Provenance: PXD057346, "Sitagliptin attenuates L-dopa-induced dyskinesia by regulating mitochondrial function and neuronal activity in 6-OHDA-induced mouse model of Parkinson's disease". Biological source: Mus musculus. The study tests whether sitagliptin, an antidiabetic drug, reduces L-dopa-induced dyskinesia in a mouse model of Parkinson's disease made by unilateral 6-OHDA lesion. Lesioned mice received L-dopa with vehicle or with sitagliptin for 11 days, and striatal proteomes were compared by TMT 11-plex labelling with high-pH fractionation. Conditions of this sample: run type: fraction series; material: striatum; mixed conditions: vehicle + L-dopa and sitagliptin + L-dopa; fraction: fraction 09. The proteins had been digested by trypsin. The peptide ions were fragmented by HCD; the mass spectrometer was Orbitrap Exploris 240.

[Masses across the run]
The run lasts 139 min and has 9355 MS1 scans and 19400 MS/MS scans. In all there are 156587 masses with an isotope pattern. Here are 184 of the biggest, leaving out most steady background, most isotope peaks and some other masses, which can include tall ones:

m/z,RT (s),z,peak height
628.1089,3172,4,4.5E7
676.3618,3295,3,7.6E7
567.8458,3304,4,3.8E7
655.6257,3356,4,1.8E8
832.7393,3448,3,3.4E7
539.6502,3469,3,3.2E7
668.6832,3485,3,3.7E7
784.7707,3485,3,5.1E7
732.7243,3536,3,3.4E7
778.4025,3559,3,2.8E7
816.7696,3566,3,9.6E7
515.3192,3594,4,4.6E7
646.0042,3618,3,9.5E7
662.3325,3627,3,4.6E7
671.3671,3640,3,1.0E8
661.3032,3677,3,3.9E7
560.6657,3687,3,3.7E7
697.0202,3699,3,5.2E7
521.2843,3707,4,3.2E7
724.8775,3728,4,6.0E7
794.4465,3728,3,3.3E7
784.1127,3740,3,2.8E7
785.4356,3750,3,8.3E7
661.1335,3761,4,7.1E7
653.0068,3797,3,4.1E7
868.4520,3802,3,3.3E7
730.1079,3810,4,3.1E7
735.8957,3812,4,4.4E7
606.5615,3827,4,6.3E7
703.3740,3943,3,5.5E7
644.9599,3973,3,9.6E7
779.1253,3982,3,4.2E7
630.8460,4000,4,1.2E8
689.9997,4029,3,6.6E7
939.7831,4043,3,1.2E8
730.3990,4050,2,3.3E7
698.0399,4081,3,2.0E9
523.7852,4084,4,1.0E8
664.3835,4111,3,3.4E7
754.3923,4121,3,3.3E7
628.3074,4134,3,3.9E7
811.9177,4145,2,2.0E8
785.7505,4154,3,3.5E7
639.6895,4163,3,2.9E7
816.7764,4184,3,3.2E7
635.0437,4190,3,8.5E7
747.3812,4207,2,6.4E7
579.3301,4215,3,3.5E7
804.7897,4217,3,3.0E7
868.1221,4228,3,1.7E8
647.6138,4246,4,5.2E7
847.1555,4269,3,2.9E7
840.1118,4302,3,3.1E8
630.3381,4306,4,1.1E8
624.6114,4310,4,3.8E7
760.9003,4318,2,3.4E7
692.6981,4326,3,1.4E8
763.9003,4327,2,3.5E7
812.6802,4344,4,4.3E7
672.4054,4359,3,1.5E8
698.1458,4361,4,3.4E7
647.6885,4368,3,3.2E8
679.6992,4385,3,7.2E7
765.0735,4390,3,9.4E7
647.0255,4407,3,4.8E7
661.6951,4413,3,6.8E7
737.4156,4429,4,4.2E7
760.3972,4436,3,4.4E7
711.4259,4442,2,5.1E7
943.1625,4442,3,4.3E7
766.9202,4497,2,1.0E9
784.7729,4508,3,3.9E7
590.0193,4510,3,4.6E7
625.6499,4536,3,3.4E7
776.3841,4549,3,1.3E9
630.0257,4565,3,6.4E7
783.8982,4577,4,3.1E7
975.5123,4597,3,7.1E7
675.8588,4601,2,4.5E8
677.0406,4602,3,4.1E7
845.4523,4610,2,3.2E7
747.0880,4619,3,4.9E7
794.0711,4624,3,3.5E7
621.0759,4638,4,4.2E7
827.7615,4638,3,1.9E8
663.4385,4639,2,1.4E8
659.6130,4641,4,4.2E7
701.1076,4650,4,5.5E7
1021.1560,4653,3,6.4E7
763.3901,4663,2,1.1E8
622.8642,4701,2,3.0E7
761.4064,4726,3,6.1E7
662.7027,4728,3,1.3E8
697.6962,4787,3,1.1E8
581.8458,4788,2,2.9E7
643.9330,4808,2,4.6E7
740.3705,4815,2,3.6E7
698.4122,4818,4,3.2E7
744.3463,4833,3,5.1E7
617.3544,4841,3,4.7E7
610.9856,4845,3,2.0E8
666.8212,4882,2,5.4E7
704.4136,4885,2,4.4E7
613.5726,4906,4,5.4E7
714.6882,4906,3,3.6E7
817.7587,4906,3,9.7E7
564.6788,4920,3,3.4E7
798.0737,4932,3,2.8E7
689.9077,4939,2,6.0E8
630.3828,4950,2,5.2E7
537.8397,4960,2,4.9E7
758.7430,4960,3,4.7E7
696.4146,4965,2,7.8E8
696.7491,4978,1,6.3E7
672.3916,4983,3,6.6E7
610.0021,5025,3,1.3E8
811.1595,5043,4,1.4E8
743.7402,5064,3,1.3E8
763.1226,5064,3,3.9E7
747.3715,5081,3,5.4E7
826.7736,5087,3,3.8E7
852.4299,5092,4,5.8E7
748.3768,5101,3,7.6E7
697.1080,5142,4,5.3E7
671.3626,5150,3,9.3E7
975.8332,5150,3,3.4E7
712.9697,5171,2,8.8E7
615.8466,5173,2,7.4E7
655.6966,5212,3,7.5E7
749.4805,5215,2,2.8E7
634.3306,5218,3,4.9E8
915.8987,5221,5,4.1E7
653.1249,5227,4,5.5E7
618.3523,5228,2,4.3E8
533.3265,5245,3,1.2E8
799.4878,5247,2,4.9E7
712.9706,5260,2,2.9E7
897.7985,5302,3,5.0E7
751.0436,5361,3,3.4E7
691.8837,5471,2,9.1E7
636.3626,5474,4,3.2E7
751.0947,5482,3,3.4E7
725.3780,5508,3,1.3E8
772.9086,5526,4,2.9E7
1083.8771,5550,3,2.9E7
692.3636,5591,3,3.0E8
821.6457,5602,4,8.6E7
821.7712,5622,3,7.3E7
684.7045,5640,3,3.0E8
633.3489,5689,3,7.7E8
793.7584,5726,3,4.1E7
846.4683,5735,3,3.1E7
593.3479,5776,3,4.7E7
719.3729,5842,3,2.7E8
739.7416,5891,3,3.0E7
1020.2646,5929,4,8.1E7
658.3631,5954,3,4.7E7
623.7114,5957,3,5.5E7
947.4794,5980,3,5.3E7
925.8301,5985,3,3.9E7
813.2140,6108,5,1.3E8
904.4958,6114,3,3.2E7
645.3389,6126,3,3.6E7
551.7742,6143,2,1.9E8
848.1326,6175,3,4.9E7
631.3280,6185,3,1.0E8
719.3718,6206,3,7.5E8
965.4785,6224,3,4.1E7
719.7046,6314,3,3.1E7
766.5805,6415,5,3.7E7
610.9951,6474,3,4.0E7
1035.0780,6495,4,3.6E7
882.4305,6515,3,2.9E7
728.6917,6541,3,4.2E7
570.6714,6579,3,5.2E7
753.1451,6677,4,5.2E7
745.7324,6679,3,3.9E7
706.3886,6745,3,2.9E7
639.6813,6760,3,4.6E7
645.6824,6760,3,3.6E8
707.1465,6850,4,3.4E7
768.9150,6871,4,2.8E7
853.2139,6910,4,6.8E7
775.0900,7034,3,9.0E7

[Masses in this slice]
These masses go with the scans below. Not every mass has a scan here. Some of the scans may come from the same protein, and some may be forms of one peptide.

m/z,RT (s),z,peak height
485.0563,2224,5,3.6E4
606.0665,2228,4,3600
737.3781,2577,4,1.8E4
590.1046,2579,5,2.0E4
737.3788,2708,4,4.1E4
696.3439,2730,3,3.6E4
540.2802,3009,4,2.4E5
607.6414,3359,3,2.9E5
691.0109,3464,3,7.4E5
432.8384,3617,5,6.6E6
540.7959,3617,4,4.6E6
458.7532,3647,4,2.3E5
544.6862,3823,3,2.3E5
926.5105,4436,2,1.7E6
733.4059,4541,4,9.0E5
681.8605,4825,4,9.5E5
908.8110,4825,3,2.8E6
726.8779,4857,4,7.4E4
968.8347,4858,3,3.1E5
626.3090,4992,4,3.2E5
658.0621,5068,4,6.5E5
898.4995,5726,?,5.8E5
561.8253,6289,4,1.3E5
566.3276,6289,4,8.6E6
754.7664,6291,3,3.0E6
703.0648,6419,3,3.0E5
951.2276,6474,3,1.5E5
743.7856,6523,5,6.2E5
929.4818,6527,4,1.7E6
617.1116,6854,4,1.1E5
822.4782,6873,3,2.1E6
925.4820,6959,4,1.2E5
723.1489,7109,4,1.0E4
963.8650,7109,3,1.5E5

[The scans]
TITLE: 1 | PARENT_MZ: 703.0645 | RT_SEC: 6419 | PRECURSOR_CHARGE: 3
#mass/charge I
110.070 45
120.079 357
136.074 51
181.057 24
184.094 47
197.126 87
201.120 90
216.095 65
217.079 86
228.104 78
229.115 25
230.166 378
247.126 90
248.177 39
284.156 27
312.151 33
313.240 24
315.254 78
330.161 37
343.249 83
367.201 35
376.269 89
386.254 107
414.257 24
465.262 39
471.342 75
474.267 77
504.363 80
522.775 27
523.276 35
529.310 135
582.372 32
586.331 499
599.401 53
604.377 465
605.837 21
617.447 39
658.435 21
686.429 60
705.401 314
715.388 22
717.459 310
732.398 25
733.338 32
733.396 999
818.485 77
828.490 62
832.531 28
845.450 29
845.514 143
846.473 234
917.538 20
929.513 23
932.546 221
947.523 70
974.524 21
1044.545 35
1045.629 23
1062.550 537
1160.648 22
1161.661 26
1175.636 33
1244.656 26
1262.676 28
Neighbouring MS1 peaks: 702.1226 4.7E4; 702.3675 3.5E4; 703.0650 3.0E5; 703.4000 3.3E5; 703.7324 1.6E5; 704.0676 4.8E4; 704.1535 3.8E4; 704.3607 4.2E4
Marked peaks:
376.269	y1
604.377	y2
717.459	y3
845.514	y4
932.546	y5
1045.629	y6
1160.648	y7
343.249	b1
529.310	b3
586.331	b4
733.396	b5
846.473	b6
947.523	b7
1062.550	b8
1175.636	b9
828.490	y4-NH3
845.450	y12-H2O^2+
715.388	b5-H2O
929.513	b7-H2O
1044.545	b8-H2O
1244.656	b10-H2O
315.254	a1
705.401	a5
818.485	a6
201.120	int. LS
216.095	int. SQ
217.079	int. TD
229.115	int. DL
312.151	int. LTD-H2O
330.161	int. LTD
120.079	imm(F)
230.166	cleaved tag
1161.661	y7 iso1
Suggested sequence: [TMT6plex]-IGEGFLTDLSQLK[Succinyl]K[TMT6plex], probable
From: Glycogen phosphorylase, brain form (Pygb, Q8CI94)

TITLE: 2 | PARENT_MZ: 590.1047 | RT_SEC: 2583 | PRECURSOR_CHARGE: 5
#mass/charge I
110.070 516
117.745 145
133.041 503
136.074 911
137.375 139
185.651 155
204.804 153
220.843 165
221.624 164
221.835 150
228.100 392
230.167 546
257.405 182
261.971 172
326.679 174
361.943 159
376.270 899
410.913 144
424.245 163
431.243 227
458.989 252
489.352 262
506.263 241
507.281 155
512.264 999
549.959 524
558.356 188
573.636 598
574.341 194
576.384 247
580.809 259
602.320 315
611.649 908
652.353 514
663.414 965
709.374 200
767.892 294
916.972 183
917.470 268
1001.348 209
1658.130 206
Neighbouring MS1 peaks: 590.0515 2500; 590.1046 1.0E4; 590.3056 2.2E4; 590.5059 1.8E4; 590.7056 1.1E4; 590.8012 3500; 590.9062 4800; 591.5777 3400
Marked peaks:
376.270	y1
489.352	y2
576.384	y3
663.414	y4
424.245	b2
652.353	b4
326.679	b4^2+
709.374	b5
767.892	b10^2+
512.264	b10^3+
549.959	b11^3+
573.636	b12^3+
916.972	b13^2+
611.649	b13^3+
110.070	imm(H)
133.041	imm(C(cam))
136.074	imm(Y)
230.167	cleaved tag
917.470	b13^2+ iso1
Suggested sequence: [TMT6plex]-GHIN[Deamidated]GSHK[TMT6plex]EDLANC[Carbamidomethyl]YQSSLK[TMT6plex], secure
From: ADP-ribose glycohydrolase MACROD2 (Macrod2, Q3UYG8)

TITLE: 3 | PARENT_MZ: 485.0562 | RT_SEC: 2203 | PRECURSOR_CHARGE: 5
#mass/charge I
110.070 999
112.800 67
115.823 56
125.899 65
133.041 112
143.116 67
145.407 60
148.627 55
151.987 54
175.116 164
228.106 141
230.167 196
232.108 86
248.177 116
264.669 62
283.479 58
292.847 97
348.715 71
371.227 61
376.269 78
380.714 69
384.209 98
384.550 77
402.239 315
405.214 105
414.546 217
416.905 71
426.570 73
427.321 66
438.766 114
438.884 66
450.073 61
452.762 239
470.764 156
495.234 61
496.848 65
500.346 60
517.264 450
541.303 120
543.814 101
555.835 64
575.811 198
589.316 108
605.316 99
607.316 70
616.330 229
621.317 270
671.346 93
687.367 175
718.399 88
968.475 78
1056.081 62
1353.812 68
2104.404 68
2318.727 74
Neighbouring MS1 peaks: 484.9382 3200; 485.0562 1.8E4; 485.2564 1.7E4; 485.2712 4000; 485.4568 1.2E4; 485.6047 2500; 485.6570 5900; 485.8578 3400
Marked peaks:
175.116	y1
402.239	y4
517.264	y5
616.330	y6
687.367	y7
968.475	y10
380.714	b4^2+
541.303	b7^2+
621.317	b8^2+
414.546	b8^3+
110.070	imm(H)
133.041	imm(C(cam))
230.167	cleaved tag
Suggested sequence: [TMT6plex]-RINM[Oxidation]AHLC[Carbamidomethyl]VIGSHAVN[Deamidated]GVAR, probable
From: Glycogen phosphorylase, brain form (Pygb, Q8CI94)

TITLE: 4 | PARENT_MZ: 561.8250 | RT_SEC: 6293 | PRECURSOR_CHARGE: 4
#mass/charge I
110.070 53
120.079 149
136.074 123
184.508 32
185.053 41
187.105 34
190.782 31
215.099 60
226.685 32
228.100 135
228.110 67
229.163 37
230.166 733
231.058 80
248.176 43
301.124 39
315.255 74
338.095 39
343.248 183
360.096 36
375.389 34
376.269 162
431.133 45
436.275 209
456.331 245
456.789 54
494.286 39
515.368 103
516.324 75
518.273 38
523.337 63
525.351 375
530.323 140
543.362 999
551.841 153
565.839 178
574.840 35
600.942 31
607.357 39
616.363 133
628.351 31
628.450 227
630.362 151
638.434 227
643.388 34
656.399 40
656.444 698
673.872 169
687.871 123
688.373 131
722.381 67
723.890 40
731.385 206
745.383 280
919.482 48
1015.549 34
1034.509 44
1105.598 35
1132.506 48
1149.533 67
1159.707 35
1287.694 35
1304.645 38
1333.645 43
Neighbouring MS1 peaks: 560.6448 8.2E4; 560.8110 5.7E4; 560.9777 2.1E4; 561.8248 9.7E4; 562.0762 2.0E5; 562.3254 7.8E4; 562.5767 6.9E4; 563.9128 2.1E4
Marked peaks:
376.269	y1
643.388	y4
456.789	y6^2+
530.323	y7^2+
565.839	y8^2+
630.362	y9^2+
687.871	y10^2+
745.383	y11^2+
343.248	b1
456.331	b2
543.362	b3
656.444	b4
525.351	b3-H2O
638.434	b4-H2O
315.255	a1
515.368	a3
628.450	a4
187.105	int. VD-CO
215.099	int. VD
231.058	int. DD
360.096	int. DDE
431.133	int. DDEA
120.079	imm(F)
230.166	cleaved tag
688.373	y10^2+ iso1
Suggested sequence: [TMT6plex]-LLSLVDDEAFIRD[Dehydrated]VAK[TMT6plex], probable
From: Glycogen phosphorylase, brain form (Pygb, Q8CI94)

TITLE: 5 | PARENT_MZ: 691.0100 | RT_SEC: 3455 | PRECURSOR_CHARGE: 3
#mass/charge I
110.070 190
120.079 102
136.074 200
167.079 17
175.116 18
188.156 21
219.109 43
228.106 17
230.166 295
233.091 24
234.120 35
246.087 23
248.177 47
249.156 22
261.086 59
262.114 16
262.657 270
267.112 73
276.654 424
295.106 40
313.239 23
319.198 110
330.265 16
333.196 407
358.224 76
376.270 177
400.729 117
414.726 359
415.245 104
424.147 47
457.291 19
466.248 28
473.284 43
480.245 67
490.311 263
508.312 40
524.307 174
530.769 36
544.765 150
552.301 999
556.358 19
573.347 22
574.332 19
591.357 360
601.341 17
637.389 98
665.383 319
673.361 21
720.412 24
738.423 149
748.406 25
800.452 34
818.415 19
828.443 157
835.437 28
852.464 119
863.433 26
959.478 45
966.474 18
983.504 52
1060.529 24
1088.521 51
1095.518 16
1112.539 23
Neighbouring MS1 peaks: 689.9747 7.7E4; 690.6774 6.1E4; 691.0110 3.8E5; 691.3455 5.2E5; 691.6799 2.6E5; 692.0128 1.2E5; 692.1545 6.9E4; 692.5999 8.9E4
Marked peaks:
376.270	y1
490.311	y2
591.357	y3
738.423	y4
852.464	y5
983.504	y6
1112.539	y7
358.224	b1
415.245	b2
552.301	b3
276.654	b3^2+
665.383	b4
333.196	b4^2+
828.443	b5
414.726	b5^2+
959.478	b6
480.245	b6^2+
1088.521	b7
544.765	b7^2+
473.284	y2-NH3
573.347	y3-H2O
574.332	y3-NH3
720.412	y4-H2O
835.437	y5-NH3
966.474	y6-NH3
1095.518	y7-NH3
524.307	a3
637.389	a4
800.452	a5
1060.529	a7
233.091	int. ME-CO
234.120	int. NF-CO
246.087	int. MN
261.086	int. ME
262.114	int. NF
267.112	int. YM-CO
295.106	int. YM
424.147	int. YME
110.070	imm(H)
120.079	imm(F)
136.074	imm(Y)
230.166	cleaved tag
Suggested sequence: [TMT6plex]-QGHIYMEMNFTNK[TMT6plex], secure
From: AP-2 complex subunit beta (Ap2b1, Q9DBG3)

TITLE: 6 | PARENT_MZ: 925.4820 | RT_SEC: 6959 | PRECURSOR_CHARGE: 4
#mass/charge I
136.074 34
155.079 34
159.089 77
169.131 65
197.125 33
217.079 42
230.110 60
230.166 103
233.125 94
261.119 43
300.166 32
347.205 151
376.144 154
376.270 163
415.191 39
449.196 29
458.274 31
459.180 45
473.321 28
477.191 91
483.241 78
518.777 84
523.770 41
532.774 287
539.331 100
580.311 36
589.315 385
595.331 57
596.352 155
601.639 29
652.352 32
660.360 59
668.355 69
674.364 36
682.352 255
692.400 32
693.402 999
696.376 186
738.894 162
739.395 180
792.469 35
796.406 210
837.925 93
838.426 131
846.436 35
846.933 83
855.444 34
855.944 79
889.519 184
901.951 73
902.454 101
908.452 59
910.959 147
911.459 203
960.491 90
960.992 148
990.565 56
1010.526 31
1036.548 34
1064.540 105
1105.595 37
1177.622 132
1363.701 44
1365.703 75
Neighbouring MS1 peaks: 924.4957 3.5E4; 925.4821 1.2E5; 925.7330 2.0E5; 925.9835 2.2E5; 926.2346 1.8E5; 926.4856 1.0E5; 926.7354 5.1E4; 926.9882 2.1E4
Marked peaks:
376.270	y1
539.331	y2
596.352	y3
693.402	y4
347.205	y4^2+
792.469	y5
889.519	y6
990.565	y7
1105.595	y8
1365.703	y10
458.274	b2
595.331	b3
696.376	b4
908.452	b6
483.241	b7^2+
1064.540	b8
532.774	b8^2+
1177.622	b9
589.315	b9^2+
1363.701	b10
682.352	b10^2+
738.894	b11^2+
796.406	b12^2+
846.933	b13^2+
910.959	b14^2+
960.491	b15^2+
523.770	b8-H2O^2+
580.311	b9-H2O^2+
837.925	b13-H2O^2+
901.951	b14-H2O^2+
1036.548	a8
155.079	int. PG
169.131	int. PV-CO
197.125	int. PV
217.079	int. DT
230.110	int. TQ
233.125	int. PY-CO
261.119	int. PY
300.166	int. LW
376.144	int. PYD
415.191	int. WLD
477.191	int. PYDT
136.074	imm(Y)
159.089	imm(W)
230.166	cleaved tag
739.395	b11^2+ iso1
838.426	b13-H2O^2+ iso1
902.454	b14-H2O^2+ iso1
911.459	b14^2+ iso1
960.992	b15^2+ iso1
Suggested sequence: [TMT6plex]-VEHTPDGVLWLDTQVVLAMPYDTPVPGYK[TMT6plex], secure
From: Glycogen phosphorylase, brain form (Pygb, Q8CI94)

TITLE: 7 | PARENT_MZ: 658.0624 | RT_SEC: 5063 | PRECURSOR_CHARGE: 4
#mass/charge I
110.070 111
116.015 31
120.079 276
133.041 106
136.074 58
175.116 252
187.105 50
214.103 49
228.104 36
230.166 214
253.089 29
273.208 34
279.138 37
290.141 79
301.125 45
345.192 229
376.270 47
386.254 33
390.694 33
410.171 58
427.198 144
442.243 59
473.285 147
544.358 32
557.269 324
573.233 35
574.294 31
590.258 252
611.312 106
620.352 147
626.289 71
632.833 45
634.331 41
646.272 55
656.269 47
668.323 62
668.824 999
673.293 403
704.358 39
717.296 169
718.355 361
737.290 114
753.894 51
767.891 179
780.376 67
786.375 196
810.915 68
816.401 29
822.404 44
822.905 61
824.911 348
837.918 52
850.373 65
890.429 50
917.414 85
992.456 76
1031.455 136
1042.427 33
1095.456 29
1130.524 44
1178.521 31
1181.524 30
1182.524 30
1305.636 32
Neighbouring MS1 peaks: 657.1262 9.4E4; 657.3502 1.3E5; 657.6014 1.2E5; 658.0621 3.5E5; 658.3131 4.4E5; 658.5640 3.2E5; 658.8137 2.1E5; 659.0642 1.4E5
Marked peaks:
175.116	y1
290.141	y2
427.198	y3
214.103	y3^2+
590.258	y4
737.290	y5
850.373	y6
1095.456	y8
345.192	b1
442.243	b2
557.269	b3
717.296	b4
611.312	b6^2+
668.824	b7^2+
718.355	b8^2+
767.891	b9^2+
824.911	b10^2+
890.429	b11^2+
410.171	y3-NH3
573.233	y4-NH3
673.293	y5-CH4SO
786.375	y6-CH4SO
917.414	y7-CH4SO
1031.455	y8-CH4SO
1130.524	y9-CH4SO
816.401	b10-NH3^2+
253.089	int. HD
301.125	int. YH
473.285	int. K[TMT6plex]D
620.352	int. FK[TMT6plex]D
780.376	int. DC[Carbamidomethyl]FK[TMT6plex]
992.456	int. PDC[Carbamidomethyl]FK[TMT6plex]D
110.070	imm(H)
120.079	imm(F)
133.041	imm(C(cam))
136.074	imm(Y)
230.166	cleaved tag
Suggested sequence: [TMT6plex]-DPDC[Carbamidomethyl]FK[TMT6plex]DVVNMLM[Oxidation]YHDR, secure
From: Glycogen phosphorylase, brain form (Pygb, Q8CI94)

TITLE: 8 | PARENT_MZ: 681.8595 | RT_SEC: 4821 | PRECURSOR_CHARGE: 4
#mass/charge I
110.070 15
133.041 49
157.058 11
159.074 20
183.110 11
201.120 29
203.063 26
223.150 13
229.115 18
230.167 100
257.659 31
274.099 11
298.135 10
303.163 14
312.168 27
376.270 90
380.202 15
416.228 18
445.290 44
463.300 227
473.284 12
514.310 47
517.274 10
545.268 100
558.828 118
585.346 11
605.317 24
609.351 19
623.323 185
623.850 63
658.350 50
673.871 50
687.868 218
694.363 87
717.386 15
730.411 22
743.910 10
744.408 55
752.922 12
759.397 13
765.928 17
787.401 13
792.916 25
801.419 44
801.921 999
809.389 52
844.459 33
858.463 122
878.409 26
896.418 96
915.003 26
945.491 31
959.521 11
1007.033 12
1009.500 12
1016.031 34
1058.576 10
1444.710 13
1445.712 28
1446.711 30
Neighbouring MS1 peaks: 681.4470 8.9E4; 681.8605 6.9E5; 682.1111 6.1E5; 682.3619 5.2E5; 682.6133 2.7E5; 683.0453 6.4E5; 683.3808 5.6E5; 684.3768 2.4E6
Marked peaks:
376.270	y1
463.300	y2
623.323	y3
312.168	y3^2+
694.363	y4
809.389	y5
896.418	y6
1009.500	y7
416.228	b2
545.268	b3
658.350	b4
759.397	b5
558.828	b6^2+
687.868	b8^2+
744.408	b9^2+
801.921	b10^2+
858.463	b11^2+
915.003	b12^2+
1016.031	b14^2+
445.290	y2-H2O
223.150	y2-H2O^2+
605.317	y3-H2O
303.163	y3-H2O^2+
878.409	y6-H2O
792.916	b10-H2O^2+
1007.033	b14-H2O^2+
517.274	a3
183.110	int. LS-H2O
201.120	int. LS
203.063	int. SD
229.115	int. ID
274.099	int. SDA
717.386	int. TK[TMT6plex]EE
133.041	imm(C(cam))
230.167	cleaved tag
Suggested sequence: [TMT6plex]-GEEITK[TMT6plex]EEIDILSDAC[Carbamidomethyl]SK[TMT6plex], secure
From: Mitochondrial proton/calcium exchanger protein (Letm1, Q9Z2I0)

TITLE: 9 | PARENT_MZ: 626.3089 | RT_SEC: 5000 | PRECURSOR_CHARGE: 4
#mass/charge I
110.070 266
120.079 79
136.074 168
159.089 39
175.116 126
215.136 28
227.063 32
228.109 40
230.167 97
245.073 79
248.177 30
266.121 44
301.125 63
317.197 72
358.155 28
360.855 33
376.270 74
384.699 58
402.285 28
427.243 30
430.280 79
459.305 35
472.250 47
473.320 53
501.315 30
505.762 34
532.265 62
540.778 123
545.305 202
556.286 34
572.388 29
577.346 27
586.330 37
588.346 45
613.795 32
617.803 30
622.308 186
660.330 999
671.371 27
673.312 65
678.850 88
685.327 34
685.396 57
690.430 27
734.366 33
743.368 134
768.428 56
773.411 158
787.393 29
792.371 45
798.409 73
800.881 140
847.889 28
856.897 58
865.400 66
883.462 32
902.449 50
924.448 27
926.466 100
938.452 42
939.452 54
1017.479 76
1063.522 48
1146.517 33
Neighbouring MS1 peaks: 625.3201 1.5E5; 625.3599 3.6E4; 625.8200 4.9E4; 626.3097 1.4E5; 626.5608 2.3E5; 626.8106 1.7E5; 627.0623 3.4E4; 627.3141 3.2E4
Marked peaks:
175.116	y1
472.250	y7^2+
540.778	y8^2+
360.855	y8^3+
622.308	y9^2+
678.850	y10^2+
743.368	y11^2+
800.881	y12^2+
865.400	y13^2+
317.197	b1
430.280	b2
545.305	b3
660.330	b4
773.411	b5
902.449	b6
1017.479	b7
1146.517	b8
427.243	y3-H2O
556.286	y4-NH3
685.327	y5-NH3
798.409	y6-NH3
926.466	y7-NH3
1063.522	y8-NH3
532.265	y8-NH3^2+
613.795	y9-NH3^2+
734.366	y11-H2O^2+
792.371	y12-NH3^2+
856.897	y13-NH3^2+
402.285	a2
227.063	int. ED-H2O
245.073	int. ED
266.121	int. HQ
301.125	int. YH
358.155	int. DLE
110.070	imm(H)
136.074	imm(Y)
230.167	cleaved tag
Suggested sequence: [TMT6plex]-SIDDLEDQ[Deamidated]LYHQLEQNRR, secure
From: Tropomyosin 1, alpha (Tpm1, E9Q452)

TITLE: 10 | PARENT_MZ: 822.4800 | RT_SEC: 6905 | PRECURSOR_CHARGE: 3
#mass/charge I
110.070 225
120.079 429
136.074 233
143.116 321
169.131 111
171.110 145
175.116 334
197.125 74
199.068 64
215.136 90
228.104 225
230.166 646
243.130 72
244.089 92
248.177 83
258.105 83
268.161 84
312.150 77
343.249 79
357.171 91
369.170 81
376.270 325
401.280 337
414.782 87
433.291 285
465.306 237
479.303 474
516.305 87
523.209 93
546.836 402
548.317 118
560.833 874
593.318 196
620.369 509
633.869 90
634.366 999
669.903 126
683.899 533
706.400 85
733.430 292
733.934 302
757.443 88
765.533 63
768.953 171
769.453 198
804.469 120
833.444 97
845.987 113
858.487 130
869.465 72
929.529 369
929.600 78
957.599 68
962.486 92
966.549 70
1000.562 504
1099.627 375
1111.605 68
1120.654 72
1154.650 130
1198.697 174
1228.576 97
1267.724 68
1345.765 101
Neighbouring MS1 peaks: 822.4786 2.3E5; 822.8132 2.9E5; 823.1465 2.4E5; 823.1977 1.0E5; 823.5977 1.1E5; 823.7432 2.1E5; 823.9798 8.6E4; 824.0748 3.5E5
Marked peaks:
175.116	y1
401.280	y3
516.305	y4
757.443	y6
858.487	y7
929.529	y8
1000.562	y9
1099.627	y10
1198.697	y11
1345.765	y12
343.249	b1
414.782	b3^2+
957.599	b4
479.303	b4^2+
1120.654	b5
560.833	b5^2+
1267.724	b6
634.366	b6^2+
683.899	b7^2+
733.430	b8^2+
768.953	b9^2+
804.469	b10^2+
845.987	b11-H2O^2+
966.549	b13-H2O^2+
929.600	a4
143.116	int. VA-CO
171.110	int. VA
197.125	int. TL-H2O
215.136	int. TL
244.089	int. QD
258.105	int. QE
357.171	int. LQD
120.079	imm(F)
136.074	imm(Y)
230.166	cleaved tag
733.934	b8^2+ iso1
769.453	b9^2+ iso1
Suggested sequence: [TMT6plex]-LK[TMT6plex]QEYFVVAATLQDIIR, secure
From: Glycogen phosphorylase, brain form (Pygb, Q8CI94) (or a close relative)

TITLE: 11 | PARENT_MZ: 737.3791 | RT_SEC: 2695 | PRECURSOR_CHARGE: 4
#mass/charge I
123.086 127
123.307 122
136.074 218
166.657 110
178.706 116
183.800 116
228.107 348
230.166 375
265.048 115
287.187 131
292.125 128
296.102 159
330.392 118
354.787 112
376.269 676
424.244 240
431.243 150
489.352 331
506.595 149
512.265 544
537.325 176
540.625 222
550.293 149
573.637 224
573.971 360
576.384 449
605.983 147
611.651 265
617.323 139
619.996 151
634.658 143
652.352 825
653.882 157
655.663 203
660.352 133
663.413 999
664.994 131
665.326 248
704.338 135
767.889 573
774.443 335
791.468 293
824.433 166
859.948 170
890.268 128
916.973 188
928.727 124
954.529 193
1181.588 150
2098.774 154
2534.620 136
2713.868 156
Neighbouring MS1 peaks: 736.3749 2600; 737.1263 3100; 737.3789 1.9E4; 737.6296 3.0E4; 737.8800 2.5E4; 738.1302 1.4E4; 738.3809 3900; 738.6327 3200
The same neutral mass as scan 2, in a different charge state, but 2 min later. Recurring here: that scan's b10^3+, b12^3+, b13^2+, b13^3+, y1, y2, y3 and y4.
Marked peaks:
376.269	y1
489.352	y2
576.384	y3
663.413	y4
791.468	y5
954.529	y6
287.187	b1
424.244	b2
537.325	b3
652.352	b4
767.889	b10^2+
512.265	b10^3+
824.433	b11^2+
859.948	b12^2+
573.637	b12^3+
916.973	b13^2+
611.651	b13^3+
664.994	b14^3+
774.443	y5-NH3
292.125	int. YQ
136.074	imm(Y)
230.166	cleaved tag
573.971	b12^3+ iso1
665.326	b14^3+ iso1
Suggested sequence: [TMT6plex]-GHIN[Deamidated]GSHK[TMT6plex]EDLANC[Carbamidomethyl]YQSSLK[TMT6plex], secure
From: ADP-ribose glycohydrolase MACROD2 (Macrod2, Q3UYG8)

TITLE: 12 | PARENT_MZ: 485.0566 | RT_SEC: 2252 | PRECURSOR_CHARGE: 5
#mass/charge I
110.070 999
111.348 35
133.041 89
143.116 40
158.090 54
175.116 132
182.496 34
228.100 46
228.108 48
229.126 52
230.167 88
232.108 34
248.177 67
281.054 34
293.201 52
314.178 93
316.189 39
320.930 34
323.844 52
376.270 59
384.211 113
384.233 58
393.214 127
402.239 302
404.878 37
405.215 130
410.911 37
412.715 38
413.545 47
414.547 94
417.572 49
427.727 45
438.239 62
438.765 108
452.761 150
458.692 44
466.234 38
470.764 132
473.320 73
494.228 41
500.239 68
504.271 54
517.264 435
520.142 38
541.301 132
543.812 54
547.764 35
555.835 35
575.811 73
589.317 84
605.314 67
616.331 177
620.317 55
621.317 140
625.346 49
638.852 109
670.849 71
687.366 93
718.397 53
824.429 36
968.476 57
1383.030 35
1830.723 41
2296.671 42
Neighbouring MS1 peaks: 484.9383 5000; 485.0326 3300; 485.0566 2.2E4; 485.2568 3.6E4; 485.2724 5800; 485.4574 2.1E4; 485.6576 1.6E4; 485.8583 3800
Same precursor as scan 3. Recurring here: that scan's b8^2+, b8^3+, y1, y4, y5, y6, y7 and y10.
Marked peaks:
175.116	y1
402.239	y4
517.264	y5
616.331	y6
687.366	y7
824.429	y8
412.715	y8^2+
968.476	y10
541.301	b7^2+
621.317	b8^2+
414.547	b8^3+
670.849	b9^2+
504.271	b11^3+
158.090	y1-NH3
229.126	y2-NH3
500.239	y5-NH3
110.070	imm(H)
133.041	imm(C(cam))
230.167	cleaved tag
Suggested sequence: [TMT6plex]-RINM[Oxidation]AHLC[Carbamidomethyl]VIGSHAVN[Deamidated]GVAR, secure
From: Glycogen phosphorylase, brain form (Pygb, Q8CI94)

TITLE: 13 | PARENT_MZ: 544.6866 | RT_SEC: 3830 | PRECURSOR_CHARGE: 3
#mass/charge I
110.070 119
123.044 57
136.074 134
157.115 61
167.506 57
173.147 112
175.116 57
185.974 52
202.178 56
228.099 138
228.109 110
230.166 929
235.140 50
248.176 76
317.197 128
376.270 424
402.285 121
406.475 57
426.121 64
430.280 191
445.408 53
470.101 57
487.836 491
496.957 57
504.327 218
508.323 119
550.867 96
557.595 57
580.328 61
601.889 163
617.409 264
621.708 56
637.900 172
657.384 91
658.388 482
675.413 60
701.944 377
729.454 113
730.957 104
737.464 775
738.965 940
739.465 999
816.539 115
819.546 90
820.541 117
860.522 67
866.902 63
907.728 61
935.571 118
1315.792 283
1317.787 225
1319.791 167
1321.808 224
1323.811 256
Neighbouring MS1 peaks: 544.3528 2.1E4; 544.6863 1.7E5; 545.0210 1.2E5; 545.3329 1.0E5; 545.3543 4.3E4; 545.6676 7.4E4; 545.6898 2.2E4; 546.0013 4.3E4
Marked peaks:
376.270	y1
504.327	y2
617.409	y3
487.836	y4^2+
601.889	y6^2+
317.197	b1
430.280	b2
658.388	b4
508.323	b5^2+
402.285	a2
230.166	cleaved tag
Suggested sequence: [TMT6plex]-SLLDK[TMT6plex]LQK[TMT6plex], probable
From: Ras-specific guanine nucleotide-releasing factor 1 (Rasgrf1, P27671)

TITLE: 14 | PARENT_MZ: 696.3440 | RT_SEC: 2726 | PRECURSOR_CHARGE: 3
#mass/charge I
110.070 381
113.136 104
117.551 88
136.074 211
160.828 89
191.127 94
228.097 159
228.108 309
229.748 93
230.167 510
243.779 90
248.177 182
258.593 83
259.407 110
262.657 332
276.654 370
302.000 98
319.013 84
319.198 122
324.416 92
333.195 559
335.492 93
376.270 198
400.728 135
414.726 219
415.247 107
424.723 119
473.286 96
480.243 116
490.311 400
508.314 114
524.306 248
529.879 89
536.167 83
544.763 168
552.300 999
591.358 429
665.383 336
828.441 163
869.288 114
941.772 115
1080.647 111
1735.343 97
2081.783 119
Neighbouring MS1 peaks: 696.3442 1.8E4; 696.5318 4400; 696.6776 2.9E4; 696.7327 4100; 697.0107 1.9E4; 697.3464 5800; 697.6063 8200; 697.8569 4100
Against scan 5, this peptide measures about 16.00 Da heavier. The peaks in common include that scan's b4^2+, b5, b5^2+, b6^2+, b7^2+, y1, y2 and y3.
Marked peaks:
376.270	y1
490.311	y2
591.358	y3
415.247	b2
552.300	b3
276.654	b3^2+
665.383	b4
333.195	b4^2+
828.441	b5
414.726	b5^2+
480.243	b6^2+
544.763	b7^2+
473.286	y2-NH3
524.306	a3
110.070	imm(H)
136.074	imm(Y)
230.167	cleaved tag
Suggested sequence: [TMT6plex]-QGHIYMEM[Oxidation]NFTNK[TMT6plex], secure
From: AP-2 complex subunit beta (Ap2b1, Q9DBG3)

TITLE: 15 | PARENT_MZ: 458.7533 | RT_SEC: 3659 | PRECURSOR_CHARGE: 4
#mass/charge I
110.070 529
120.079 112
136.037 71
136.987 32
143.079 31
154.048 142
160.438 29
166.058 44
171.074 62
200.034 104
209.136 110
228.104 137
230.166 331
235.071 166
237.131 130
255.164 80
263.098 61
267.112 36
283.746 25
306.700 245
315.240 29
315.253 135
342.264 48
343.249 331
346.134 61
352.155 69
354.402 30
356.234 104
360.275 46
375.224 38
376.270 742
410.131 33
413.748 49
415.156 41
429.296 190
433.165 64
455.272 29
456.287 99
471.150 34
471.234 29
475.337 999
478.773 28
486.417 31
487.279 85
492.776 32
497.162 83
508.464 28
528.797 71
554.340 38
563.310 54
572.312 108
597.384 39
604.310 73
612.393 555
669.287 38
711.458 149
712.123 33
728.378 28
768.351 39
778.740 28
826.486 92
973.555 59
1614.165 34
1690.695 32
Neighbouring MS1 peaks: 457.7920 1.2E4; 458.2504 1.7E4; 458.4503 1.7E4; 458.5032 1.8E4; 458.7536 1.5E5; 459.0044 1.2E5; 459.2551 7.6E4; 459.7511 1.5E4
Marked peaks:
376.270	y1
475.337	y2
612.393	y3
306.700	y3^2+
711.458	y4
356.234	y4^2+
826.486	y5
413.748	y5^2+
973.555	y6
487.279	y6^2+
604.310	y8^2+
343.249	b1
554.340	b3
572.312	y8-CH4SO^2+
315.253	a1
429.296	a2
209.136	int. VH-CO
235.071	int. SM[Oxidation]
237.131	int. VH
263.098	int. FD
352.155	int. DVH
410.131	int. M[Oxidation]FD
497.162	int. SM[Oxidation]FD
110.070	imm(H)
120.079	imm(F)
230.166	cleaved tag
Suggested sequence: [TMT6plex]-INPASM[Oxidation]FDVHVK[TMT6plex], favoured
From: Glycogen phosphorylase, brain form (Pygb, Q8CI94), if the peptide is right

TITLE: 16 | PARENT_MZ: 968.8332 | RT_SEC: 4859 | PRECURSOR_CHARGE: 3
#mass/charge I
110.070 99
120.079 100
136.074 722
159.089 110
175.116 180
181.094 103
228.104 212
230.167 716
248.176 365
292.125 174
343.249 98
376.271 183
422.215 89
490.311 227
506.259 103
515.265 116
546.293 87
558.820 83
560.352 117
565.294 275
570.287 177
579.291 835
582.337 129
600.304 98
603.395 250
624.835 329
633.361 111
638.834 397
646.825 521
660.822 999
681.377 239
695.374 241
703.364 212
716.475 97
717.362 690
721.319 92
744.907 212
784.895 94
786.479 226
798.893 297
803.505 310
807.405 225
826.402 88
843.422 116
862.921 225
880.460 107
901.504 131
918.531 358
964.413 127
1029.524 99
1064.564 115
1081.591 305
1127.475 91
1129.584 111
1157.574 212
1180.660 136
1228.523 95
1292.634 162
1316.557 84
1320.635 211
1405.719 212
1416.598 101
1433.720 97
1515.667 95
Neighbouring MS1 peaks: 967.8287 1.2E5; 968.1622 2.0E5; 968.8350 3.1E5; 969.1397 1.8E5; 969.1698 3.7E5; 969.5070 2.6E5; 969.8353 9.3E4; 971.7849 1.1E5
Marked peaks:
490.311	y2
603.395	y3
716.475	y4
803.505	y5
918.531	y6
1081.591	y7
1180.660	y8
546.293	b2
843.422	b5
422.215	b5^2+
1029.524	b7
515.265	b7^2+
1157.574	b8
579.291	b8^2+
1320.635	b9
660.822	b9^2+
1433.720	b10
717.362	b10^2+
798.893	b11^2+
862.921	b12^2+
786.479	y5-NH3
901.504	y6-NH3
1064.564	y7-NH3
600.304	b3-NH3
826.402	b5-NH3
506.259	b7-H2O^2+
570.287	b8-H2O^2+
1129.584	a8
1292.634	a9
1405.719	a10
292.125	int. QY
136.074	imm(Y)
230.167	cleaved tag
Suggested sequence: [TMT6plex]-C[Carbamidomethyl]RAPEVSQYIYQVYDSILK[TMT6plex]N, secure
From: AP-2 complex subunit beta (Ap2b1, Q9DBG3)

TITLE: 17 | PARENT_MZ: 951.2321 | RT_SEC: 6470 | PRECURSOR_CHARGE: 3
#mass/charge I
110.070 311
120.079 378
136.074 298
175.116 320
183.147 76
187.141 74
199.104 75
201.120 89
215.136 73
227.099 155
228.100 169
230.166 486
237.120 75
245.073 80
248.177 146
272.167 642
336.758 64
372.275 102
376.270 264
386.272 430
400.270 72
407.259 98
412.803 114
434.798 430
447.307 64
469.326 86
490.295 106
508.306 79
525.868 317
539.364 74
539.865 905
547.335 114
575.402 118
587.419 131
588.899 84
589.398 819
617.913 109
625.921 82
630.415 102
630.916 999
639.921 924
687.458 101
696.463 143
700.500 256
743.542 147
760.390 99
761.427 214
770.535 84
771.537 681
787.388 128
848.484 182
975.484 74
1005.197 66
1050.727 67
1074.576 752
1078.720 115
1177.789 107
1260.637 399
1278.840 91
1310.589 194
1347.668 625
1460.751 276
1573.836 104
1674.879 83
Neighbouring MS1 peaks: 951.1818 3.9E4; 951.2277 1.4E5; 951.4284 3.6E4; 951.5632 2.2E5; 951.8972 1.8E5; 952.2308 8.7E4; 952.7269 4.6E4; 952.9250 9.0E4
Marked peaks:
175.116	y1
848.484	y7
1074.576	y9
1260.637	y11
1347.668	y12
1460.751	y13
1573.836	y14
1674.879	y15
587.419	b1
700.500	b2
771.537	b3
386.272	b3^2+
434.798	b4^2+
1078.720	b6
539.865	b6^2+
1177.789	b7
589.398	b7^2+
1278.840	b8
639.921	b8^2+
696.463	b9^2+
630.916	b8-H2O^2+
687.458	b9-H2O^2+
743.542	a3
1050.727	a6
187.141	int. TL-CO
199.104	int. EP-CO
201.120	int. VT
215.136	int. TL
227.099	int. EP
407.259	int. PPLV
508.306	int. PPLVT
136.074	imm(Y)
230.166	cleaved tag
Suggested sequence: [TMT6plex]-K[TMT6plex]LAPPLVTLLSGEPEVQYVALR, secure
From: AP-2 complex subunit beta (Ap2b1, Q9DBG3)

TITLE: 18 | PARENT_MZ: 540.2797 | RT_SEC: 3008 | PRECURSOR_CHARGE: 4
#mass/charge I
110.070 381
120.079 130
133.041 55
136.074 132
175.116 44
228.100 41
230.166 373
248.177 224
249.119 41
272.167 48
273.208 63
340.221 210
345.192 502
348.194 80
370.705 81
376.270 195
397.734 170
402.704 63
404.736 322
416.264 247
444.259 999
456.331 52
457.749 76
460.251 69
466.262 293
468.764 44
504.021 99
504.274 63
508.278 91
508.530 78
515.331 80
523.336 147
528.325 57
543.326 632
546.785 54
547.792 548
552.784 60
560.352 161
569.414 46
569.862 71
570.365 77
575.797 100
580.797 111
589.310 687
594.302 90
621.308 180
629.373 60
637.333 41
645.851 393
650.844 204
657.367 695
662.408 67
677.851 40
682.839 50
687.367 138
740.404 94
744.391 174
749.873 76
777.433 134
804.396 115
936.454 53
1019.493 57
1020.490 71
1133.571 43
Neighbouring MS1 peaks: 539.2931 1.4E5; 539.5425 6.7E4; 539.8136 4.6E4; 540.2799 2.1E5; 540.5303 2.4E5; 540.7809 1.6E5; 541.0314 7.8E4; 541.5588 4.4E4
Marked peaks:
376.270	y1
523.336	y2
340.221	y3^2+
397.734	y4^2+
466.262	y5^2+
547.792	y6^2+
621.308	y7^2+
677.851	y8^2+
345.192	b1
444.259	b2
543.326	b3
657.367	b4
804.396	b5
662.408	y3-NH3
777.433	y4-NH3
457.749	y5-NH3^2+
589.310	y7-CH4SO^2+
645.851	y8-CH4SO^2+
740.404	b5-CH4SO
416.264	a2
515.331	a3
629.373	a4
110.070	imm(H)
120.079	imm(F)
136.074	imm(Y)
230.166	cleaved tag
Suggested sequence: [TMT6plex]-DVVNM[Oxidation]LM[Oxidation]YHDRFK[TMT6plex], secure
From: Glycogen phosphorylase, brain form (Pygb, Q8CI94)

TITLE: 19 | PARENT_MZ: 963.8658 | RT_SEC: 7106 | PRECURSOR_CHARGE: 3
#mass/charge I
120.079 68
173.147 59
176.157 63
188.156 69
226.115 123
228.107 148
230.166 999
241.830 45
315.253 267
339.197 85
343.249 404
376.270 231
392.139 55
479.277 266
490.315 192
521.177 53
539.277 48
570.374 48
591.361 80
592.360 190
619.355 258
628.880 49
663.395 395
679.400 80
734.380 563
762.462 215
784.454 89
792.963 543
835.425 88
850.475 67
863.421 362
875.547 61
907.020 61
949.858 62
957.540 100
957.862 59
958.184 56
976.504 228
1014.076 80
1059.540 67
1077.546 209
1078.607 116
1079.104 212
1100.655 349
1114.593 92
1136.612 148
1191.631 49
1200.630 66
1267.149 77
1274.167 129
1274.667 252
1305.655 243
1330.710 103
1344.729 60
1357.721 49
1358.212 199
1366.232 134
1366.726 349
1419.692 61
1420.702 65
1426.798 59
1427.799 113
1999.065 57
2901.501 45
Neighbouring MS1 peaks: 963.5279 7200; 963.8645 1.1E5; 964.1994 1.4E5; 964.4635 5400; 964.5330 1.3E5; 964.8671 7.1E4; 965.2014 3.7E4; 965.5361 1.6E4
Marked peaks:
376.270	y1
479.277	y2
592.360	y3
663.395	y4
762.462	y5
875.547	y6
1100.655	y8
628.880	y9^2+
679.400	y10^2+
792.963	y12^2+
850.475	y13^2+
907.020	y14^2+
957.540	y15^2+
1014.076	y16^2+
1078.607	y17^2+
1200.630	y19^2+
1274.167	y20^2+
343.249	b1
490.315	b2
619.355	b3
734.380	b4
863.421	b5
976.504	b6
1077.546	b7
1305.655	b9
1419.692	b10
784.454	y12-NH3^2+
1191.631	y19-H2O^2+
1059.540	b7-H2O
315.253	a1
591.361	a3
835.425	a5
957.862	p-H2O^3+
958.184	p-NH3^3+
226.115	int. PQ
339.197	int. PQL
392.139	int. FED
521.177	int. FEDE
120.079	imm(F)
230.166	cleaved tag
1079.104	y17^2+ iso1
1274.667	y20^2+ iso1
1420.702	b10 iso1
Suggested sequence: [TMT6plex]-LFEDELTLDNLTRPQLVALCK[TMT6plex], secure
From: Mitochondrial proton/calcium exchanger protein (Letm1, Q9Z2I0)

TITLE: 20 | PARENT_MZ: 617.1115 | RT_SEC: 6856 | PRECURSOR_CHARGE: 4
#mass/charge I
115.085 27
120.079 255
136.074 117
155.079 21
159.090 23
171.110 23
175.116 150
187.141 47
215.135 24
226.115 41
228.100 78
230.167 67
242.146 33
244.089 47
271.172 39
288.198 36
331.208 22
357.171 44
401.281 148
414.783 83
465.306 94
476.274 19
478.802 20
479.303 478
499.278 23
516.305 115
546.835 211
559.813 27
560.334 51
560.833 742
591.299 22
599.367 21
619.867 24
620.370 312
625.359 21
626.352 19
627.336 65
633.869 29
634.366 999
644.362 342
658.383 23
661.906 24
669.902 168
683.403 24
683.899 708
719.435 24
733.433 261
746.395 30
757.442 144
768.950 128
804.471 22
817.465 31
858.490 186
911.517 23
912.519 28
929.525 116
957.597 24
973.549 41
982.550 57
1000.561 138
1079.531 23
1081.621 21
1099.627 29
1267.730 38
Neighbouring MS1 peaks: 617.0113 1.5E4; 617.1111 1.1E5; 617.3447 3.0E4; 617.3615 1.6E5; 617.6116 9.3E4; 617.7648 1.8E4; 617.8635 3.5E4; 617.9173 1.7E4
Same neutral mass as scan 10, at another charge. The peaks in common include that scan's y1, y3, y4, y6, y7, y8, y9 and y10.
Marked peaks:
175.116	y1
288.198	y2
401.281	y3
516.305	y4
644.362	y5
757.442	y6
858.490	y7
929.525	y8
1000.561	y9
1099.627	y10
414.783	b3^2+
957.597	b4
479.303	b4^2+
560.833	b5^2+
1267.730	b6
634.366	b6^2+
683.899	b7^2+
733.433	b8^2+
768.950	b9^2+
804.471	b10^2+
271.172	y2-NH3
499.278	y4-NH3
626.352	y5-H2O
627.336	y5-NH3
911.517	y8-H2O
982.550	y9-H2O
1081.621	y10-H2O
746.395	y13-NH3^2+
625.359	b6-H2O^2+
171.110	int. VA
187.141	int. TL-CO
215.135	int. TL
242.146	int. LQ
244.089	int. QD
357.171	int. LQD
120.079	imm(F)
136.074	imm(Y)
230.167	cleaved tag
Suggested sequence: [TMT6plex]-LK[TMT6plex]QEYFVVAATLQDIIR, secure
From: Glycogen phosphorylase, brain form (Pygb, Q8CI94) (or a close relative)

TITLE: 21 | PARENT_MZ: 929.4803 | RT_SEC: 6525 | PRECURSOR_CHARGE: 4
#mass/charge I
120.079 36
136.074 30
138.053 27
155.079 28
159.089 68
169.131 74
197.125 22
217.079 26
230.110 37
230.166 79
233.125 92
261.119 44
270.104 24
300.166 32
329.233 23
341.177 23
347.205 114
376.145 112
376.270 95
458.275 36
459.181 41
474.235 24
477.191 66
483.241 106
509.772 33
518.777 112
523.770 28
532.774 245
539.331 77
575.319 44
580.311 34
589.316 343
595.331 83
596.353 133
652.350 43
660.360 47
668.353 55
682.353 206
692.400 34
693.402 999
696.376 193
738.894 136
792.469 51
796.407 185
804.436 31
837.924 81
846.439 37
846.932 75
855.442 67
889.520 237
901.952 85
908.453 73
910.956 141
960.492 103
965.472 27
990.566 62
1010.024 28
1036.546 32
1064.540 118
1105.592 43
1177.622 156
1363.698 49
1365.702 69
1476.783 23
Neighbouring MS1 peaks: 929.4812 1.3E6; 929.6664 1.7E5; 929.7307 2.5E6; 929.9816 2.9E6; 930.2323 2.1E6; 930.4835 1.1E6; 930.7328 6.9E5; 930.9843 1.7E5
Against scan 6, the neutral mass is about 15.99 Da heavier. The peaks in common include scan 6's y3, y4, y4^2+, y5, y6, y7, y8 and y10.
Marked peaks:
376.270	y1
539.331	y2
596.353	y3
693.402	y4
347.205	y4^2+
792.469	y5
889.520	y6
990.566	y7
1105.592	y8
1365.702	y10
329.233	b1
458.275	b2
595.331	b3
696.376	b4
908.453	b6
965.472	b7
483.241	b7^2+
1064.540	b8
532.774	b8^2+
1177.622	b9
589.316	b9^2+
1363.698	b10
682.353	b10^2+
1476.783	b11
738.894	b11^2+
796.407	b12^2+
846.932	b13^2+
910.956	b14^2+
960.492	b15^2+
1010.024	b16^2+
474.235	b7-H2O^2+
523.770	b8-H2O^2+
580.311	b9-H2O^2+
837.924	b13-H2O^2+
901.952	b14-H2O^2+
1036.546	a8
155.079	int. PG
169.131	int. PV-CO
197.125	int. PV
217.079	int. DT
230.110	int. TQ
233.125	int. PY-CO
261.119	int. PY
270.104	int. PDG
300.166	int. LW
376.145	int. PYD
477.191	int. PYDT
136.074	imm(Y)
159.089	imm(W)
230.166	cleaved tag
Suggested sequence: [TMT6plex]-VEHTPDGVLWLDTQVVLAM[Oxidation]PYDTPVPGYK[TMT6plex], secure
From: Glycogen phosphorylase, brain form (Pygb, Q8CI94)

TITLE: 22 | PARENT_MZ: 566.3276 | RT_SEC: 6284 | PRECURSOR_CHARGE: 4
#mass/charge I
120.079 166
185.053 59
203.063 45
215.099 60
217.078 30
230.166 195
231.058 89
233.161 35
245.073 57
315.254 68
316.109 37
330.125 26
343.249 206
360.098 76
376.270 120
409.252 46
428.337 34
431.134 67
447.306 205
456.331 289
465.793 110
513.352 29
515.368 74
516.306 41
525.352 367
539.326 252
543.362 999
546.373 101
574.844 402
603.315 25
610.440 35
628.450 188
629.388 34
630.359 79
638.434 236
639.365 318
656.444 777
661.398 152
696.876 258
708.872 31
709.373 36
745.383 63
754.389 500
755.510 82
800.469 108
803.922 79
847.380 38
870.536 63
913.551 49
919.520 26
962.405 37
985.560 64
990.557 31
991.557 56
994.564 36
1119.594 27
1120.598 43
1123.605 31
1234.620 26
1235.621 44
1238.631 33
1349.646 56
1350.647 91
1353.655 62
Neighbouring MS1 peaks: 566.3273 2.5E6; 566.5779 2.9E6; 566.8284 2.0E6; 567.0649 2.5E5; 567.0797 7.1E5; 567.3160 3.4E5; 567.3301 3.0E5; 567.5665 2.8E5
Compared with scan 4, the neutral mass is about 18.01 Da heavier. Shared peaks include scan 4's b1, b2, b3, b4 and y1. Moved by the same mass, divided by the ion's charge: that scan's y4 to 661.398, y6^2+ to 465.793, y7^2+ to 539.326, y8^2+ to 574.844, y9^2+ to 639.365.
Marked peaks:
376.270	y1
447.306	y2
546.373	y3
661.398	y4
409.252	y5^2+
465.793	y6^2+
539.326	y7^2+
574.844	y8^2+
639.365	y9^2+
696.876	y10^2+
754.389	y11^2+
803.922	y12^2+
343.249	b1
456.331	b2
543.362	b3
656.444	b4
755.510	b5
870.536	b6
985.560	b7
800.469	y5-NH3
913.551	y6-NH3
630.359	y9-H2O^2+
745.383	y11-H2O^2+
525.352	b3-H2O
638.434	b4-H2O
315.254	a1
428.337	a2
515.368	a3
628.450	a4
203.063	int. DD-CO
215.099	int. VD
217.078	int. DE-CO
231.058	int. DD
245.073	int. DE
316.109	int. DEA
330.125	int. VDD
360.098	int. DDE
431.134	int. DDEA
120.079	imm(F)
230.166	cleaved tag
Suggested sequence: [TMT6plex]-LLSLVDDEAFIRDVAK[TMT6plex], secure
From: Glycogen phosphorylase, brain form (Pygb, Q8CI94)

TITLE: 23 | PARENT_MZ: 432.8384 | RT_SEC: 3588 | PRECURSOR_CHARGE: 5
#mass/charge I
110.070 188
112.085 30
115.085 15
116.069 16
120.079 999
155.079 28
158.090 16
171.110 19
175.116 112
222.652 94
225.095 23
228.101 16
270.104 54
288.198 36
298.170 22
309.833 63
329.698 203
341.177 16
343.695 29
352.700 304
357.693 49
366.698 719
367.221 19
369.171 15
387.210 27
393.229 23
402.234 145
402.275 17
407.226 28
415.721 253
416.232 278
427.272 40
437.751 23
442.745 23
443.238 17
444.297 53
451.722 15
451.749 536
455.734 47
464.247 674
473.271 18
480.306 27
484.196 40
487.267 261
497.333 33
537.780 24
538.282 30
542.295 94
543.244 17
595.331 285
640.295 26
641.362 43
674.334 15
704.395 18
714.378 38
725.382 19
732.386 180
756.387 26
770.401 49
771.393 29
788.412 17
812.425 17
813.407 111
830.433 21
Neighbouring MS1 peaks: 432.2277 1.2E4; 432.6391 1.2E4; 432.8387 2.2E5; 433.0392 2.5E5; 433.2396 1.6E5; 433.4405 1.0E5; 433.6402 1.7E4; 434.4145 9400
Marked peaks:
175.116	y1
288.198	y2
444.297	y3
222.652	y3^2+
329.698	y5^2+
387.210	y6^2+
830.433	y7
415.721	y7^2+
464.247	y8^2+
309.833	y8^3+
537.780	y9^2+
367.221	b1
480.306	b2
595.331	b3
298.170	b3^2+
732.386	b4
366.698	b4^2+
416.232	b5^2+
451.749	b6^2+
487.267	b7^2+
158.090	y1-NH3
427.272	y3-NH3
542.295	y4-NH3
641.362	y5-NH3
756.387	y6-NH3
812.425	y7-H2O
813.407	y7-NH3
455.734	y8-NH3^2+
714.378	b4-H2O
357.693	b4-H2O^2+
407.226	b5-H2O^2+
442.745	b6-H2O^2+
704.395	a4
155.079	int. PG
171.110	int. VA
270.104	int. PGD
369.171	int. PGDV
484.196	int. PGDVD
640.295	int. PGDVDR
110.070	imm(H)
112.085	imm(R-NH3)
120.079	imm(F)
538.282	y9^2+ iso1
Suggested sequence: [TMT6plex]-HLDHVAALFPGDVDRLR, secure
From: Glycogen phosphorylase, brain form (Pygb, Q8CI94)

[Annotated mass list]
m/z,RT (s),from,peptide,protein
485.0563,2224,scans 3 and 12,[TMT6plex]-RINM[Oxidation]AHLC[Carbamidomethyl]VIGSHAVN[Deamidated]GVAR,Pygb
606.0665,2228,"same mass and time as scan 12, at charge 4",[TMT6plex]-RINM[Oxidation]AHLC[Carbamidomethyl]VIGSHAVN[Deamidated]GVAR,Pygb
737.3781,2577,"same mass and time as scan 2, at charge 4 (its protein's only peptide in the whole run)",[TMT6plex]-GHIN[Deamidated]GSHK[TMT6plex]EDLANC[Carbamidomethyl]YQSSLK[TMT6plex],Macrod2 (rests on one peptide)
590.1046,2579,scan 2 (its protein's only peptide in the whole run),[TMT6plex]-GHIN[Deamidated]GSHK[TMT6plex]EDLANC[Carbamidomethyl]YQSSLK[TMT6plex],Macrod2 (rests on one peptide)
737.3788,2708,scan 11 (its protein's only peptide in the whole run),[TMT6plex]-GHIN[Deamidated]GSHK[TMT6plex]EDLANC[Carbamidomethyl]YQSSLK[TMT6plex],Macrod2 (rests on one peptide)
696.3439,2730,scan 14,[TMT6plex]-QGHIYMEM[Oxidation]NFTNK[TMT6plex],Ap2b1
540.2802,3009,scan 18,[TMT6plex]-DVVNM[Oxidation]LM[Oxidation]YHDRFK[TMT6plex],Pygb
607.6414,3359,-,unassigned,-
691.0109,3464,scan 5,[TMT6plex]-QGHIYMEMNFTNK[TMT6plex],Ap2b1
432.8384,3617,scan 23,[TMT6plex]-HLDHVAALFPGDVDRLR,Pygb
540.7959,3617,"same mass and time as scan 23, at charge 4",[TMT6plex]-HLDHVAALFPGDVDRLR,Pygb
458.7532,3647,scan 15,[TMT6plex]-INPASM[Oxidation]FDVHVK[TMT6plex] (uncertain),"Pygb, if the peptide is right"
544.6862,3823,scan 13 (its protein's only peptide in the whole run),[TMT6plex]-SLLDK[TMT6plex]LQK[TMT6plex],Rasgrf1 (rests on one peptide)
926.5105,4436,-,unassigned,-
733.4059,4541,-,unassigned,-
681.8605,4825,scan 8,[TMT6plex]-GEEITK[TMT6plex]EEIDILSDAC[Carbamidomethyl]SK[TMT6plex],Letm1
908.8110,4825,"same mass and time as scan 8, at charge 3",[TMT6plex]-GEEITK[TMT6plex]EEIDILSDAC[Carbamidomethyl]SK[TMT6plex],Letm1
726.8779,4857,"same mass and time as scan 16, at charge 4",[TMT6plex]-C[Carbamidomethyl]RAPEVSQYIYQVYDSILK[TMT6plex]N,Ap2b1
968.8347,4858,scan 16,[TMT6plex]-C[Carbamidomethyl]RAPEVSQYIYQVYDSILK[TMT6plex]N,Ap2b1
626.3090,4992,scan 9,[TMT6plex]-SIDDLEDQ[Deamidated]LYHQLEQNRR,Tpm1
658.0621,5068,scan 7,[TMT6plex]-DPDC[Carbamidomethyl]FK[TMT6plex]DVVNMLM[Oxidation]YHDR,Pygb
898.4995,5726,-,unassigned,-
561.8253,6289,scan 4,[TMT6plex]-LLSLVDDEAFIRD[Dehydrated]VAK[TMT6plex],Pygb
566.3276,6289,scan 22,[TMT6plex]-LLSLVDDEAFIRDVAK[TMT6plex],Pygb
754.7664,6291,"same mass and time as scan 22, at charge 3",[TMT6plex]-LLSLVDDEAFIRDVAK[TMT6plex],Pygb
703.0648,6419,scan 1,[TMT6plex]-IGEGFLTDLSQLK[Succinyl]K[TMT6plex],Pygb
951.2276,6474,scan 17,[TMT6plex]-K[TMT6plex]LAPPLVTLLSGEPEVQYVALR,Ap2b1
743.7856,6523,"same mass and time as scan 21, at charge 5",[TMT6plex]-VEHTPDGVLWLDTQVVLAM[Oxidation]PYDTPVPGYK[TMT6plex],Pygb
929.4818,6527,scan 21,[TMT6plex]-VEHTPDGVLWLDTQVVLAM[Oxidation]PYDTPVPGYK[TMT6plex],Pygb
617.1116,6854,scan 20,[TMT6plex]-LK[TMT6plex]QEYFVVAATLQDIIR,Pygb (or a close relative)
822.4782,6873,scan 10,[TMT6plex]-LK[TMT6plex]QEYFVVAATLQDIIR,Pygb (or a close relative)
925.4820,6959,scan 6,[TMT6plex]-VEHTPDGVLWLDTQVVLAMPYDTPVPGYK[TMT6plex],Pygb
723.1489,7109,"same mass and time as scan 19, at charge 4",[TMT6plex]-LFEDELTLDNLTRPQLVALCK[TMT6plex],Letm1
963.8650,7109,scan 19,[TMT6plex]-LFEDELTLDNLTRPQLVALCK[TMT6plex],Letm1

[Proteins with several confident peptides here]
- Scans 1, 3, 4, 6, 7, 10, 12, 18, 20, 21, 22 and 23: 8 peptides of Glycogen phosphorylase, brain form (Pygb, Q8CI94). These scans cover residues 207-235, 294-310, 411-427, 439-458, 508-537 and 755-773 of its 843 residues. 1 of the peptides could also come from a close relative. Scan 15 may belong here too.
- Scans 5, 14, 16 and 17: 3 peptides of AP-2 complex subunit beta (Ap2b1, Q9DBG3). These scans cover residues 283-304, 733-745 and 918-937 of its 937 residues.
- Scans 8 and 19: 2 peptides of Mitochondrial proton/calcium exchanger protein (Letm1, Q9Z2I0). These scans cover residues 310-330 and 536-553 of its 738 residues.